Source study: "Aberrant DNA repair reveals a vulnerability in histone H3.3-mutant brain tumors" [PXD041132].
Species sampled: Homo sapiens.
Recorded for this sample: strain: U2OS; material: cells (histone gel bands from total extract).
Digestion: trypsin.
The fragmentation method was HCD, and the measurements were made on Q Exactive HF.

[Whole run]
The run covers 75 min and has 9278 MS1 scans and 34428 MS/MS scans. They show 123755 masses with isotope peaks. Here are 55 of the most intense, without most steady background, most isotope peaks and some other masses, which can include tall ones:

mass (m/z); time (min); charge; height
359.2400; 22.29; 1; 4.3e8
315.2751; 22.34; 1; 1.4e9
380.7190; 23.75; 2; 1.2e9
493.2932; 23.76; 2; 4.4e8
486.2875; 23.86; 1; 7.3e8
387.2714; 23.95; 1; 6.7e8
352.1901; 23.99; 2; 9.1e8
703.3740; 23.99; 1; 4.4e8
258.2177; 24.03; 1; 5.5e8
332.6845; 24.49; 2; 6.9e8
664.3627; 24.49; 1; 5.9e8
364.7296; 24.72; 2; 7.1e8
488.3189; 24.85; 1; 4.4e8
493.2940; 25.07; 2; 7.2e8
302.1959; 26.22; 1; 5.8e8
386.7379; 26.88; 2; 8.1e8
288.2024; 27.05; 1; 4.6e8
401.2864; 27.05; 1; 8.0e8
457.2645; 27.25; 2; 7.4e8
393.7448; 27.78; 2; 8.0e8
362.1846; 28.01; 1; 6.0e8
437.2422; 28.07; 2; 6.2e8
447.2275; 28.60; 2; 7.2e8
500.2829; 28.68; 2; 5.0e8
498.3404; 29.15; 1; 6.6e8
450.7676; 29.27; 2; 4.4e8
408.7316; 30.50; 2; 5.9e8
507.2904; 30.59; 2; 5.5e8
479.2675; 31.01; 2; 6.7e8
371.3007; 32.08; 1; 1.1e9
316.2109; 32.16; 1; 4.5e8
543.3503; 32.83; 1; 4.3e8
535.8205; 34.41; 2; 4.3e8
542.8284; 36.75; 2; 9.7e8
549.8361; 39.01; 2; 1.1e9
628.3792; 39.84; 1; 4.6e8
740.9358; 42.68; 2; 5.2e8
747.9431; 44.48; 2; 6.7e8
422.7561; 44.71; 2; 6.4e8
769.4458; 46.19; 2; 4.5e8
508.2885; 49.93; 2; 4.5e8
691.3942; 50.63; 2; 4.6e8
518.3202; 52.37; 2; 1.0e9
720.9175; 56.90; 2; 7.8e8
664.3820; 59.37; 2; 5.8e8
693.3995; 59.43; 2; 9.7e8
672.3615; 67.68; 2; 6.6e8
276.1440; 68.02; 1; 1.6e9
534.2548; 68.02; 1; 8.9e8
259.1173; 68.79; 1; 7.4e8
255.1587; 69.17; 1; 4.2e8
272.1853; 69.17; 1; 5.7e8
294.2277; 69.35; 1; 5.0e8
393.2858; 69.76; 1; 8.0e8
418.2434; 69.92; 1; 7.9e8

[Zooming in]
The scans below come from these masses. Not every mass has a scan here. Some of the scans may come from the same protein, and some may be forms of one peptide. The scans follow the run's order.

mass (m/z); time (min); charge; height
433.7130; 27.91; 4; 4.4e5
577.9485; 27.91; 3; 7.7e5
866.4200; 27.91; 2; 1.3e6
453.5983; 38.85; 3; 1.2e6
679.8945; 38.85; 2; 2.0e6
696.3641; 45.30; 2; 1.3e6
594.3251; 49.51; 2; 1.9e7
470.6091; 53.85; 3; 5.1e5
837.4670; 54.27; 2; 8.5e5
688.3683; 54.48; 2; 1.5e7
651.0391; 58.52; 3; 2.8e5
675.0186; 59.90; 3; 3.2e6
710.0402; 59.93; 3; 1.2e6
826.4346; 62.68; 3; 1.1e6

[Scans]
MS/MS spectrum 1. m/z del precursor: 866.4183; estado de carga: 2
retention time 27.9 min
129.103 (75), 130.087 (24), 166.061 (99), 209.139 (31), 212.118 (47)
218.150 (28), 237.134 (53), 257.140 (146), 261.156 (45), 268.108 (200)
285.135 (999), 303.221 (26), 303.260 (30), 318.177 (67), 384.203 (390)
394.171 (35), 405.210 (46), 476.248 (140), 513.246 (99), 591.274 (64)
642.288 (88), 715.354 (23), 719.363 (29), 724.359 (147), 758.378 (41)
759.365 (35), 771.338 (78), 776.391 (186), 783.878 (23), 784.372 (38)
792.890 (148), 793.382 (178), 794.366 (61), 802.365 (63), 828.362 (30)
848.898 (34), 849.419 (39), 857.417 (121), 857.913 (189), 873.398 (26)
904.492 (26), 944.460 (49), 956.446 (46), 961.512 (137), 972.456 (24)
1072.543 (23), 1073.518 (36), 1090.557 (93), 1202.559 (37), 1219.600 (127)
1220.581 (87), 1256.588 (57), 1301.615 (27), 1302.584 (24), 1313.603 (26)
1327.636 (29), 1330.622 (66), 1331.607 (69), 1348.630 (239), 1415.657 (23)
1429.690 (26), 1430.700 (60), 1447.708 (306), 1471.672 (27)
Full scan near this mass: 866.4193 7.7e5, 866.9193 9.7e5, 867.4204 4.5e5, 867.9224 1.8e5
Best candidate: FHVEEEGKGKDASGNK - near certain, 99%
Protein: Phosphoglycerate kinase 1 (PGK1, P00558)
Peak assignments: 285.135 b2, 384.203 b3, 1447.708 y14, 1348.630 y13, 857.913 p-17(2+), 776.391 y8, 793.382 b15(2+), 792.890 y15(2+), 724.359 y14(2+), 257.140 a2, 476.248 y5, 961.512 y10, 1219.600 y12, 857.417 p-18(2+), 513.246 b4, 1090.557 y11, 642.288 b5, 771.338 b6, 129.103 y1-18, 1331.607 y13-17, 318.177 y3, 1330.622 y13-18, 591.274 y6, 1430.700 y14-17, 1256.588 b11, 237.134 internal HV, 956.446 b8, 405.210 y4, 261.156 y2, 758.378 y8-18, 784.372 b15-18(2+), 1202.559 y12-17, 1073.518 y11-17, 759.365 y8-17, 209.139 internal HV-28, 828.362 b7, 1327.636 b12, 719.363 y7, 1471.672 b14, 1429.690 y14-18, 904.492 y9, 130.087 y1-17, 783.878 y15-18(2+), 1072.543 y11-18, 715.354 y14-18(2+)

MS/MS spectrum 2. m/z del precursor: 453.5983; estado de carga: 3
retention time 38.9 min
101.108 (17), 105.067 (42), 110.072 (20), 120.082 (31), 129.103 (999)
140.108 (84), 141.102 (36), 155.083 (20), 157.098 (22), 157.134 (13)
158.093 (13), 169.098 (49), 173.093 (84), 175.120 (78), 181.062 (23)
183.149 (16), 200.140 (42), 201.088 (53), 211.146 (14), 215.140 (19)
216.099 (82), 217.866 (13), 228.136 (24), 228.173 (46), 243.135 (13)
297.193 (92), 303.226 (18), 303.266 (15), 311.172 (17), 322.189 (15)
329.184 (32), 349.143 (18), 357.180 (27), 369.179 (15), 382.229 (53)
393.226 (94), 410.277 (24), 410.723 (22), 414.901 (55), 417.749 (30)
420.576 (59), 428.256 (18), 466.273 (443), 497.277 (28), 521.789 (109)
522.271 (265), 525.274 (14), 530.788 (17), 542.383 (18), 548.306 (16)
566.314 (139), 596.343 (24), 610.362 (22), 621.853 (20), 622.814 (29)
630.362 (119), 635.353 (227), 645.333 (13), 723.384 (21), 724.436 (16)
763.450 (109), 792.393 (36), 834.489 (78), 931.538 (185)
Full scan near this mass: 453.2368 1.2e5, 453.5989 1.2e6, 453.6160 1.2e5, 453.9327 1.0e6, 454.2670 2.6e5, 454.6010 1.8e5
Best candidate: VKAEPAKIEAFR - near certain, 99%
Protein: Phosphoglycerate kinase 1 (PGK1, P00558)
Peak assignments: 466.273 y8(2+), 522.271 y4, 635.353 y5, 931.538 y8, 566.314 y10(2+), 630.362 y11(2+), 763.450 y6, 521.789 y9-18(2+), 393.226 y3, 297.193 internal PAK, 173.093 internal AE-28, 175.120 y1, 834.489 y7, 420.576 y11(3+), 382.229 y6(2+), 201.088 internal AE, 169.098 internal PA, 228.173 b2, 200.140 internal KA, 141.102 b3-18(2+), 329.184 internal KAE, 120.082 imm(F), 417.749 y7(2+), 410.277 internal PAKI, 596.343 b6, 610.362 internal PAKIEA, 621.853 y11-17(2+), 215.140 internal IE-28, 428.256 b4, 311.172 internal KAE-18, 101.108 imm(K), 724.436 b7, 322.189 y2, 369.179 internal AEPA, 211.146 b2-17, 243.135 internal IE, 158.093 y1-17

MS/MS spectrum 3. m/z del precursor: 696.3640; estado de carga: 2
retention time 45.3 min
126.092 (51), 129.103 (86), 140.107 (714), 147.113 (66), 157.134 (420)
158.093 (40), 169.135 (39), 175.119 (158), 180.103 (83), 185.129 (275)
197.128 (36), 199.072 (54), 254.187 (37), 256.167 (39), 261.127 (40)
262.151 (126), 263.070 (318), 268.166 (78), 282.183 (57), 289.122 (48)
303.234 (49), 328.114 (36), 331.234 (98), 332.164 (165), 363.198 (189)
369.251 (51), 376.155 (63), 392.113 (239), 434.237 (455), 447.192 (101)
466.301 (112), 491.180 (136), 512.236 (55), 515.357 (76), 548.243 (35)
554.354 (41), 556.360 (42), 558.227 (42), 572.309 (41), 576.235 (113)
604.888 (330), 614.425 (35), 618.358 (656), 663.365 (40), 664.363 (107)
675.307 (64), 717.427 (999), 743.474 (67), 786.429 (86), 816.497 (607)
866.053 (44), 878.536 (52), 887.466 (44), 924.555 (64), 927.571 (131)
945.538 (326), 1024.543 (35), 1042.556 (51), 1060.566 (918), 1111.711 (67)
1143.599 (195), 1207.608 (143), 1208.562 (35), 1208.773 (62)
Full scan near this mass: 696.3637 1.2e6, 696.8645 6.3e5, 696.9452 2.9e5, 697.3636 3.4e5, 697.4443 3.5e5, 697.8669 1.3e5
Best candidate: ALM[+15.9949]DEVVK[+56.0262]ATSR - very likely, 90%
Protein: Phosphoglycerate kinase 1 (PGK1, P00558)
Peak assignments: 717.427 y6, 1060.566 y9, 618.358 y5, 816.497 y7, 434.237 y4, 157.134 a2, 945.538 y8, 263.070 internal M[+15.9949]D, 185.129 b2, 392.113 internal M[+15.9949]DE, 1143.599 y10-64, 363.198 y3, 332.164 b3, 175.119 y1, 1207.608 y10, 491.180 internal M[+15.9949]DEV, 262.151 y2, 576.235 b5, 664.363 p-64(2+), 447.192 b4, 268.166 b3-64, 675.307 b6, 376.155 internal LM[+15.9949]D, 512.236 b5-64, 1042.556 y9-18, 558.227 b5-18, 158.093 y1-17, 261.127 internal LM[+15.9949], 256.167 internal K[+56.0262]A, 548.243 a5

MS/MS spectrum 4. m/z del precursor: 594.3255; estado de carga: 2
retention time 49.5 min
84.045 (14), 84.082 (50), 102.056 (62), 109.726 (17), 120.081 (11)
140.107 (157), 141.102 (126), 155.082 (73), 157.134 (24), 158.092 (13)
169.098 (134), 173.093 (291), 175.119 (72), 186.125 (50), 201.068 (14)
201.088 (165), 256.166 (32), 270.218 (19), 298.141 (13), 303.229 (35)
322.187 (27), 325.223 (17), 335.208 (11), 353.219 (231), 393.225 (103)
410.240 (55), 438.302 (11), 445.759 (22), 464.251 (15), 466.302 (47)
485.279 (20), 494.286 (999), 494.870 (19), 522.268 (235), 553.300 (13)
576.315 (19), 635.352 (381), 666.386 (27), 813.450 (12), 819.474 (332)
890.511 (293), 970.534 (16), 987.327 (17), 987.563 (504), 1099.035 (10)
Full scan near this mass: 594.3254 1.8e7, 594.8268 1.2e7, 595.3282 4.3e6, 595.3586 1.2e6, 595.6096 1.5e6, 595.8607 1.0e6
Compared with scan 2, this peptide measures about 171.14 Da lighter. Recurring here: scan 2's y1, y2, y3, y4 and y5. Moved by the same mass: scan 2's b7 to 553.300 (b5 here).
Best candidate: AEPAK[+56.0262]IEAFR - very likely, 90%
Protein: Phosphoglycerate kinase 1 (PGK1, P00558)
Peak assignments: 494.286 y8(2+), 987.563 y8, 635.352 y5, 819.474 y6, 890.511 y7, 173.093 a2, 522.268 y4, 353.219 internal PAK[+56.0262], 201.088 b2, 169.098 internal PA, 141.102 internal PA-28, 393.225 y3, 175.119 y1, 102.056 imm(E), 410.240 y6(2+), 466.302 internal PAK[+56.0262]I, 256.166 internal AK[+56.0262], 322.187 y2, 666.386 b6, 445.759 y7(2+), 485.279 y8-18(2+), 970.534 y8-17, 84.045 imm(E-18), 298.141 b3, 158.092 y1-17, 553.300 b5, 120.081 imm(F)

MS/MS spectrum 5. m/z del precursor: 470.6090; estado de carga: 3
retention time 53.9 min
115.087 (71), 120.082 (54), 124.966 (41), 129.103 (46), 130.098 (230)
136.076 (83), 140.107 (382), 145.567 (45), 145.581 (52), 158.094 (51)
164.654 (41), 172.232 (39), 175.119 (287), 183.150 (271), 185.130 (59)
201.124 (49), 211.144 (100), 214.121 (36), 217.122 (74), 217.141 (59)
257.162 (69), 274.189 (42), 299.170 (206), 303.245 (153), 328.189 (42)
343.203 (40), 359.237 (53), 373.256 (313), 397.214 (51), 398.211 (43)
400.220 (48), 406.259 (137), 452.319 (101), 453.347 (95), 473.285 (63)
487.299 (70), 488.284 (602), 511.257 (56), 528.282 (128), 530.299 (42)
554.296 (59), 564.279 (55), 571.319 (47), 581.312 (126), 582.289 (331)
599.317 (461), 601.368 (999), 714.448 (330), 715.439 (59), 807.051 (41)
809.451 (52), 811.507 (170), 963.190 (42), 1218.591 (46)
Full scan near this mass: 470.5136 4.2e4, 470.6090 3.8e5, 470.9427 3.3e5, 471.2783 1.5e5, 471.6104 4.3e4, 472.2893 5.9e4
Best candidate: NK[+56.0262]TGAAPIIDVVR - likely, 80%
Protein: Large ribosomal subunit protein uL15 (RPL27A, P46776), if the peptide is right
Peak assignments: 601.368 y5, 488.284 y4, 599.317 b6, 582.289 b6-17, 714.448 y6, 373.256 y3, 175.119 y1, 183.150 internal PI-28, 299.170 b2, 811.507 y7, 406.259 y7(2+), 528.282 b5, 581.312 b6-18, 211.144 internal PI, 257.162 y2-17, 511.257 b5-17, 809.451 b8, 158.094 y1-17, 400.220 b3, 571.319 a6, 274.189 y2, 328.189 internal IDV

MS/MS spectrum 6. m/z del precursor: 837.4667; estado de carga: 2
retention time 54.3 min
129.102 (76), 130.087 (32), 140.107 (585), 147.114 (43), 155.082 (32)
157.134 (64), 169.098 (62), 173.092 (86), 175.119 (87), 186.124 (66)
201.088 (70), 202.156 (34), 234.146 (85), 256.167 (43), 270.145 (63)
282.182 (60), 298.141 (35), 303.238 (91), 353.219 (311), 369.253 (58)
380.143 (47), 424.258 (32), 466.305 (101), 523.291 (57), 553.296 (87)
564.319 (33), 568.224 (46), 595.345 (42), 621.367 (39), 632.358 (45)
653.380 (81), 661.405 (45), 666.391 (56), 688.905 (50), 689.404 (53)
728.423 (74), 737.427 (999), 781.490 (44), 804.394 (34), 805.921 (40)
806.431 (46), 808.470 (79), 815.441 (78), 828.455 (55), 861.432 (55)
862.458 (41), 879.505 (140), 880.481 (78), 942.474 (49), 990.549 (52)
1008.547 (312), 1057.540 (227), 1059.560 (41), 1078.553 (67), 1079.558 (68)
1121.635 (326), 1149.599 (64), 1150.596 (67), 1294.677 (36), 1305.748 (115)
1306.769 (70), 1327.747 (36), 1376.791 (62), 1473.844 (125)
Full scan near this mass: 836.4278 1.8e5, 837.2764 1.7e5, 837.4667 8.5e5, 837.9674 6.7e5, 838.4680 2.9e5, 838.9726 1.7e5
Compared with scan 4, the neutral mass is about 486.28 Da heavier. Recurring here: scan 4's b2, b3, b5 and b6. Moved by the same mass: that scan's y1 to 661.405 (y6 here), y2 to 808.470 (y7 here), y3 to 879.505 (y8 here), y4 to 1008.547 (y9 here), y5 to 1121.635 (y10 here).
Best candidate: AEPAK[+56.0262]IEAFRASLSK - very likely, 90%
Protein: Phosphoglycerate kinase 1 (PGK1, P00558)
Peak assignments: 737.427 y13(2+), 1121.635 y10, 1008.547 y9, 353.219 internal PAK[+56.0262], 879.505 y8, 1473.844 y13, 1305.748 y11, 466.305 internal PAK[+56.0262]I, 553.296 b5, 173.092 a2, 234.146 y2, 653.380 y11(2+), 808.470 y7, 129.102 y1-18, 728.423 y13-18(2+), 201.088 b2, 270.145 a3, 1376.791 y12, 169.098 internal PA, 369.253 internal AK[+56.0262]I, 666.391 b6, 828.455 p-18(2+), 689.404 y12(2+) 13C, 990.549 y9-18, 688.905 y12(2+), 661.405 y6, 256.167 internal AK[+56.0262], 147.114 y1, 595.345 internal PAK[+56.0262]IE, 298.141 b3, 130.087 y1-17

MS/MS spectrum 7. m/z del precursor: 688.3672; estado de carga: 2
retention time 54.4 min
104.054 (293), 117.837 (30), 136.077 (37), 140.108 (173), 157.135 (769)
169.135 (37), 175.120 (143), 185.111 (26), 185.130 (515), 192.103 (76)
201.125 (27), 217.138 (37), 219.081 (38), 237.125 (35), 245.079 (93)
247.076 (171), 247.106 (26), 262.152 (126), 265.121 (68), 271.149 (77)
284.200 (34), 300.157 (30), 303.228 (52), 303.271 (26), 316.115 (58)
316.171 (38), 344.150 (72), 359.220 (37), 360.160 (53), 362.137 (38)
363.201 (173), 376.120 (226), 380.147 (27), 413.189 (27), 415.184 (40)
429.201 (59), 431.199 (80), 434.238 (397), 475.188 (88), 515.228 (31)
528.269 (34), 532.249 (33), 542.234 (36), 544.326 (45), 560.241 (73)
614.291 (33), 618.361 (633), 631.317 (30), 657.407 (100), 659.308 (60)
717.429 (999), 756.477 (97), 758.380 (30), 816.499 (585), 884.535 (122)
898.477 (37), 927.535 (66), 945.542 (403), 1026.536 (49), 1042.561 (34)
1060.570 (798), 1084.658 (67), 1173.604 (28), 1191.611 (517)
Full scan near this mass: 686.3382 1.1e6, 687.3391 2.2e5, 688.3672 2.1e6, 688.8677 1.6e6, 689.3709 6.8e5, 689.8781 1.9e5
Relative to scan 3, the neutral mass is about 15.99 Da lighter. The peaks in common include that scan's y2, y3, y4, y5, y6, y7, y8 and y9. Moved by the same mass: scan 3's b3 to 316.171, b4 to 431.199, b5 to 560.241, b6 to 659.308, y10 to 1191.611.
Best candidate: ALMDEVVK[+56.0262]ATSR - very likely, 90%
Protein: Phosphoglycerate kinase 1 (PGK1, P00558)
Peak assignments: 717.429 y6, 1060.570 y9, 157.135 a2, 618.361 y5, 816.499 y7, 1191.611 y10, 185.130 b2, 945.542 y8, 434.238 y4, 104.054 imm(M), 376.120 internal MDE, 363.201 y3, 247.076 internal MD, 175.120 y1, 262.152 y2, 245.079 internal DE, 475.188 internal MDEV, 431.199 b4, 560.241 b5, 344.150 internal DEV, 927.535 y8-18, 659.308 b6, 360.160 internal LMD, 219.081 internal MD-28, 316.171 b3, 359.220 y6(2+), 542.234 b5-18, 1042.561 y9-18, 284.200 internal VK[+56.0262], 532.249 a5, 758.380 b7, 631.317 a6, 1173.604 y10-18, 413.189 b4-18

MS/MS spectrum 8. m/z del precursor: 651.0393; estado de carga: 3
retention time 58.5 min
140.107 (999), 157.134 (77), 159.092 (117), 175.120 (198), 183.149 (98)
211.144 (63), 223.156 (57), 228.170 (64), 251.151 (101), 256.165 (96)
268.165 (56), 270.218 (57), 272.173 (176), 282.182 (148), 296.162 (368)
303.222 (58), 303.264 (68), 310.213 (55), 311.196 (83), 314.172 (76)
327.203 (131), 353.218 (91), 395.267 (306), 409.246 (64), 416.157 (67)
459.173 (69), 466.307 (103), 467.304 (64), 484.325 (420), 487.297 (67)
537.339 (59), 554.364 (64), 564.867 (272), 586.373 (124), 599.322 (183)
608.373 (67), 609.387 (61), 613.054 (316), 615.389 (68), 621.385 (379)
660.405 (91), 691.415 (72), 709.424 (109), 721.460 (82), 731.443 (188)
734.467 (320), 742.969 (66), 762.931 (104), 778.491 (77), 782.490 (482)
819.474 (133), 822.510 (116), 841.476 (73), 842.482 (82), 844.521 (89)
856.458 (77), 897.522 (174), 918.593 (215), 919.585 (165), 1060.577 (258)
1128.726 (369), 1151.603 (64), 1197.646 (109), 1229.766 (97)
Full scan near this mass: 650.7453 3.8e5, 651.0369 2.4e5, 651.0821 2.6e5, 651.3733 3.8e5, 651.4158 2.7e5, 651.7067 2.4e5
Best candidate: EK[+56.0262]LTLLHYDPVVK[+56.0262]QR - very likely, 90%
Protein: Large ribosomal subunit protein bL33m (MRPL33, O75394)
Peak assignments: 782.490 y6, 296.162 b2-18, 1060.577 y8, 175.120 y1, 599.322 y9(2+), 897.522 y7, 819.474 y13(2+), 586.373 y4, 1197.646 y9, 762.931 y12(2+), 314.172 b2, 416.157 internal HYD, 487.297 y3, 1151.603 b9-18, 409.246 b3-18

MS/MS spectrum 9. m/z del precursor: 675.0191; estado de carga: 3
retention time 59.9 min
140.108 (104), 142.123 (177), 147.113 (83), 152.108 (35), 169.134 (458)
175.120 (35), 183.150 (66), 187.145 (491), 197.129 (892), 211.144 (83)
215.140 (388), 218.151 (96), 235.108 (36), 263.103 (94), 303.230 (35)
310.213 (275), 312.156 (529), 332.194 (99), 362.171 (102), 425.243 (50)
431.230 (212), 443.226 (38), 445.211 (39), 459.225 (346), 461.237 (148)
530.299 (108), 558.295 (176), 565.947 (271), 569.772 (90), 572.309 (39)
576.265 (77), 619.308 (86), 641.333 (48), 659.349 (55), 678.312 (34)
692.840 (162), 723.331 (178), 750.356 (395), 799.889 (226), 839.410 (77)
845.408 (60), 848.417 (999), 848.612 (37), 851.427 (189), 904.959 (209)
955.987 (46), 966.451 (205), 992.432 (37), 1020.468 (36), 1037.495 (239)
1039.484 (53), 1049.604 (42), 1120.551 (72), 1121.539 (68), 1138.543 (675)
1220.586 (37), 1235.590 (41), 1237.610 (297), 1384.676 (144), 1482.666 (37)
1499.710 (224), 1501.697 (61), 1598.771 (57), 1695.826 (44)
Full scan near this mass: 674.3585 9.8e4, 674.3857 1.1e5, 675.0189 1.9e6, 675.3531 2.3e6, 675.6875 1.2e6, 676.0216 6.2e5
Best candidate: ITLPVDFVTADKFDENAK - near certain, 99%
Protein: Phosphoglycerate kinase 1 (PGK1, P00558)
Peak assignments: 848.417 y15(2+), 197.129 b2-18, 1138.543 y10, 312.156 internal PVD, 187.145 a2, 750.356 y13(2+), 215.140 b2, 459.225 internal PVDF, 1237.610 y11, 310.213 b3-18, 565.947 y15(3+), 1037.495 y9, 799.889 y14(2+), 1499.710 y13, 904.959 y16(2+), 966.451 y8, 851.427 y7, 723.331 y6, 558.295 internal PVDFV, 692.840 y12(2+), 461.237 y4, 1384.676 y12, 362.171 y6(2+), 332.194 y3, 218.151 y2, 263.103 internal DF, 569.772 y10(2+), 619.308 y11(2+), 147.113 y1, 211.144 internal LP, 839.410 y15-18(2+), 576.265 y5, 183.150 internal LP-28, 1598.771 y14, 425.243 internal LPVD, 1695.826 y15, 443.226 y4-18, 1482.666 y13-17, 1220.586 y11-17, 1020.468 y9-17, 235.108 internal DF-28

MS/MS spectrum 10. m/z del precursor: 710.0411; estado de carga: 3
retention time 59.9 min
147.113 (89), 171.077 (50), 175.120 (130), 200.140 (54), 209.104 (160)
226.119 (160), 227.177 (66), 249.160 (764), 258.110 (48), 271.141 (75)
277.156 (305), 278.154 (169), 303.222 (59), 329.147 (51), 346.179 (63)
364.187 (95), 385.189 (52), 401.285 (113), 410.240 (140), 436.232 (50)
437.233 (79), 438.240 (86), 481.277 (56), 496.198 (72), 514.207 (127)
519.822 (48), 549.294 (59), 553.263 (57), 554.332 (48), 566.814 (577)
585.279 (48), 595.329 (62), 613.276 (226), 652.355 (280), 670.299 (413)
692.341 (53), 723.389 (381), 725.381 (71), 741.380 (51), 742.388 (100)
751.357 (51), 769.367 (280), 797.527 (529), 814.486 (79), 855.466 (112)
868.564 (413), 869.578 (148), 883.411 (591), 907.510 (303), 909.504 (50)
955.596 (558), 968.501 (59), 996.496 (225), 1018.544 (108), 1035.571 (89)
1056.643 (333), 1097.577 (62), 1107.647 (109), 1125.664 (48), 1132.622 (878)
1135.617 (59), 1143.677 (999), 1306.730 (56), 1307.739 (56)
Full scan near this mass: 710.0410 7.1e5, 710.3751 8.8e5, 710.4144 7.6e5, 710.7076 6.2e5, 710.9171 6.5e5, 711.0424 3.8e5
Best candidate: AHSSMVGVNLPQK[+56.0262]AGGFLMK - very likely, 90%
Protein: Phosphoglycerate kinase 1 (PGK1, P00558)
Peak assignments: 1132.622 y10, 883.411 b9, 566.814 y10(2+), 670.299 b7, 723.389 y7, 907.510 y8, 652.355 y6, 769.367 b8, 613.276 b6, 996.496 b10, 278.154 y2, 226.119 internal PQ, 209.104 b2, 410.240 internal PQK[+56.0262], 514.207 b5, 1018.544 y9-17, 1035.571 y9, 147.113 y1, 271.141 internal GVN, 496.198 b5-18, 595.329 y5, 968.501 a10, 481.277 internal PQK[+56.0262]A, 385.189 b8(2+), 751.357 b8-18, 585.279 a6

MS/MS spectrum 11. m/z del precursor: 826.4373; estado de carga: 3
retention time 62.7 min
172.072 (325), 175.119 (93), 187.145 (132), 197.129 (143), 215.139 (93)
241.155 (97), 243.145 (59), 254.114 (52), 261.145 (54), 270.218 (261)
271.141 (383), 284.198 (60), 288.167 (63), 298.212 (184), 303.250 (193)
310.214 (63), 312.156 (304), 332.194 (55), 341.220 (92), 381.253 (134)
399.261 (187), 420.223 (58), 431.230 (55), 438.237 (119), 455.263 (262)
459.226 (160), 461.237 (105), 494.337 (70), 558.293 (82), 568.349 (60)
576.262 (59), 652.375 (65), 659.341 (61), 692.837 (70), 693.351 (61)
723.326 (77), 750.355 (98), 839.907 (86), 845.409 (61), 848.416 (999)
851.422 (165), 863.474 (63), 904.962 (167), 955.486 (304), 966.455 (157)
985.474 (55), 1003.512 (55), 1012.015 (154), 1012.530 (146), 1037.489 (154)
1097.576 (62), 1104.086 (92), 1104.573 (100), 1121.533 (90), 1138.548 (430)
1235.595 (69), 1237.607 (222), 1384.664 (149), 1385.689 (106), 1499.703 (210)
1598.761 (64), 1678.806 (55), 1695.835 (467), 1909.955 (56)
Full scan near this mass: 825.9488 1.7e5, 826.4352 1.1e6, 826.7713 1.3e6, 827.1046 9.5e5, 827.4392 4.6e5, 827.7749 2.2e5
Relative to scan 9, the neutral mass is about 454.25 Da heavier. Recurring here: scan 9's y12, y12(2+), y13, y13(2+), y14, y15, y15(2+) and y16(2+).
Best candidate: NGVK[+56.0262]ITLPVDFVTADKFDENAK - very likely, 90%
Protein: Phosphoglycerate kinase 1 (PGK1, P00558)
Peak assignments: 848.416 y15(2+), 1695.835 y15, 1138.548 y10, 271.141 b3, 172.072 b2, 312.156 internal PVD, 955.486 y17(2+), 455.263 b4, 270.218 internal K[+56.0262]I-28, 1237.607 y11, 1499.703 y13, 399.261 internal K[+56.0262]IT, 298.212 internal K[+56.0262]I, 904.962 y16(2+), 851.422 y7, 459.226 internal PVDF, 966.455 y8, 1037.489 y9, 1012.015 y18(2+), 1384.664 y12, 197.129 internal PV, 381.253 internal K[+56.0262]IT-18, 187.145 internal IT-28, 438.237 b4-17, 461.237 y4, 750.355 y13(2+), 215.139 internal IT, 341.220 internal GVK[+56.0262], 1104.086 y19(2+), 839.907 y15-17(2+), 558.293 internal PVDFV, 723.326 y6, 692.837 y12(2+), 652.375 b6-17, 1598.761 y14, 310.214 internal LPV, 659.341 internal PVDFVT, 284.198 internal VK[+56.0262], 568.349 b5, 243.145 a3, 576.262 y5, 1909.955 y17, 1003.512 y18-17(2+), 1678.806 y15-17, 332.194 y3, 254.114 b3-17

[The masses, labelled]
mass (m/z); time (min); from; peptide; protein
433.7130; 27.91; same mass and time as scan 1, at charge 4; FHVEEEGKGKDASGNK; PGK1
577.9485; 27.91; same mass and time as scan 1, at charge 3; FHVEEEGKGKDASGNK; PGK1
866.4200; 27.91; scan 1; FHVEEEGKGKDASGNK; PGK1
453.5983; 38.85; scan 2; VKAEPAKIEAFR; PGK1
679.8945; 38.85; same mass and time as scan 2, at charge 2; VKAEPAKIEAFR; PGK1
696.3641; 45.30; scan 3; ALM[+15.9949]DEVVK[+56.0262]ATSR; PGK1
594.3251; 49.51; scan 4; AEPAK[+56.0262]IEAFR; PGK1
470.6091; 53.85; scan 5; NK[+56.0262]TGAAPIIDVVR (uncertain); RPL27A, if the peptide is right
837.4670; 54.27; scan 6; AEPAK[+56.0262]IEAFRASLSK; PGK1
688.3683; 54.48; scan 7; ALMDEVVK[+56.0262]ATSR; PGK1
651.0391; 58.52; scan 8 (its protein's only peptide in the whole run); EK[+56.0262]LTLLHYDPVVK[+56.0262]QR; MRPL33 (rests on one peptide)
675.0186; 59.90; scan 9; ITLPVDFVTADKFDENAK; PGK1
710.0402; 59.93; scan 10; AHSSMVGVNLPQK[+56.0262]AGGFLMK; PGK1
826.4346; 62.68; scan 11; NGVK[+56.0262]ITLPVDFVTADKFDENAK; PGK1

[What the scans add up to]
- Scans 1, 2, 3, 4, 6, 7, 9, 10 and 11: 8 peptides of Phosphoglycerate kinase 1 (PGK1, P00558). These scans cover residues 124-156, 172-191, 276-297 and 354-365 of its 417 residues.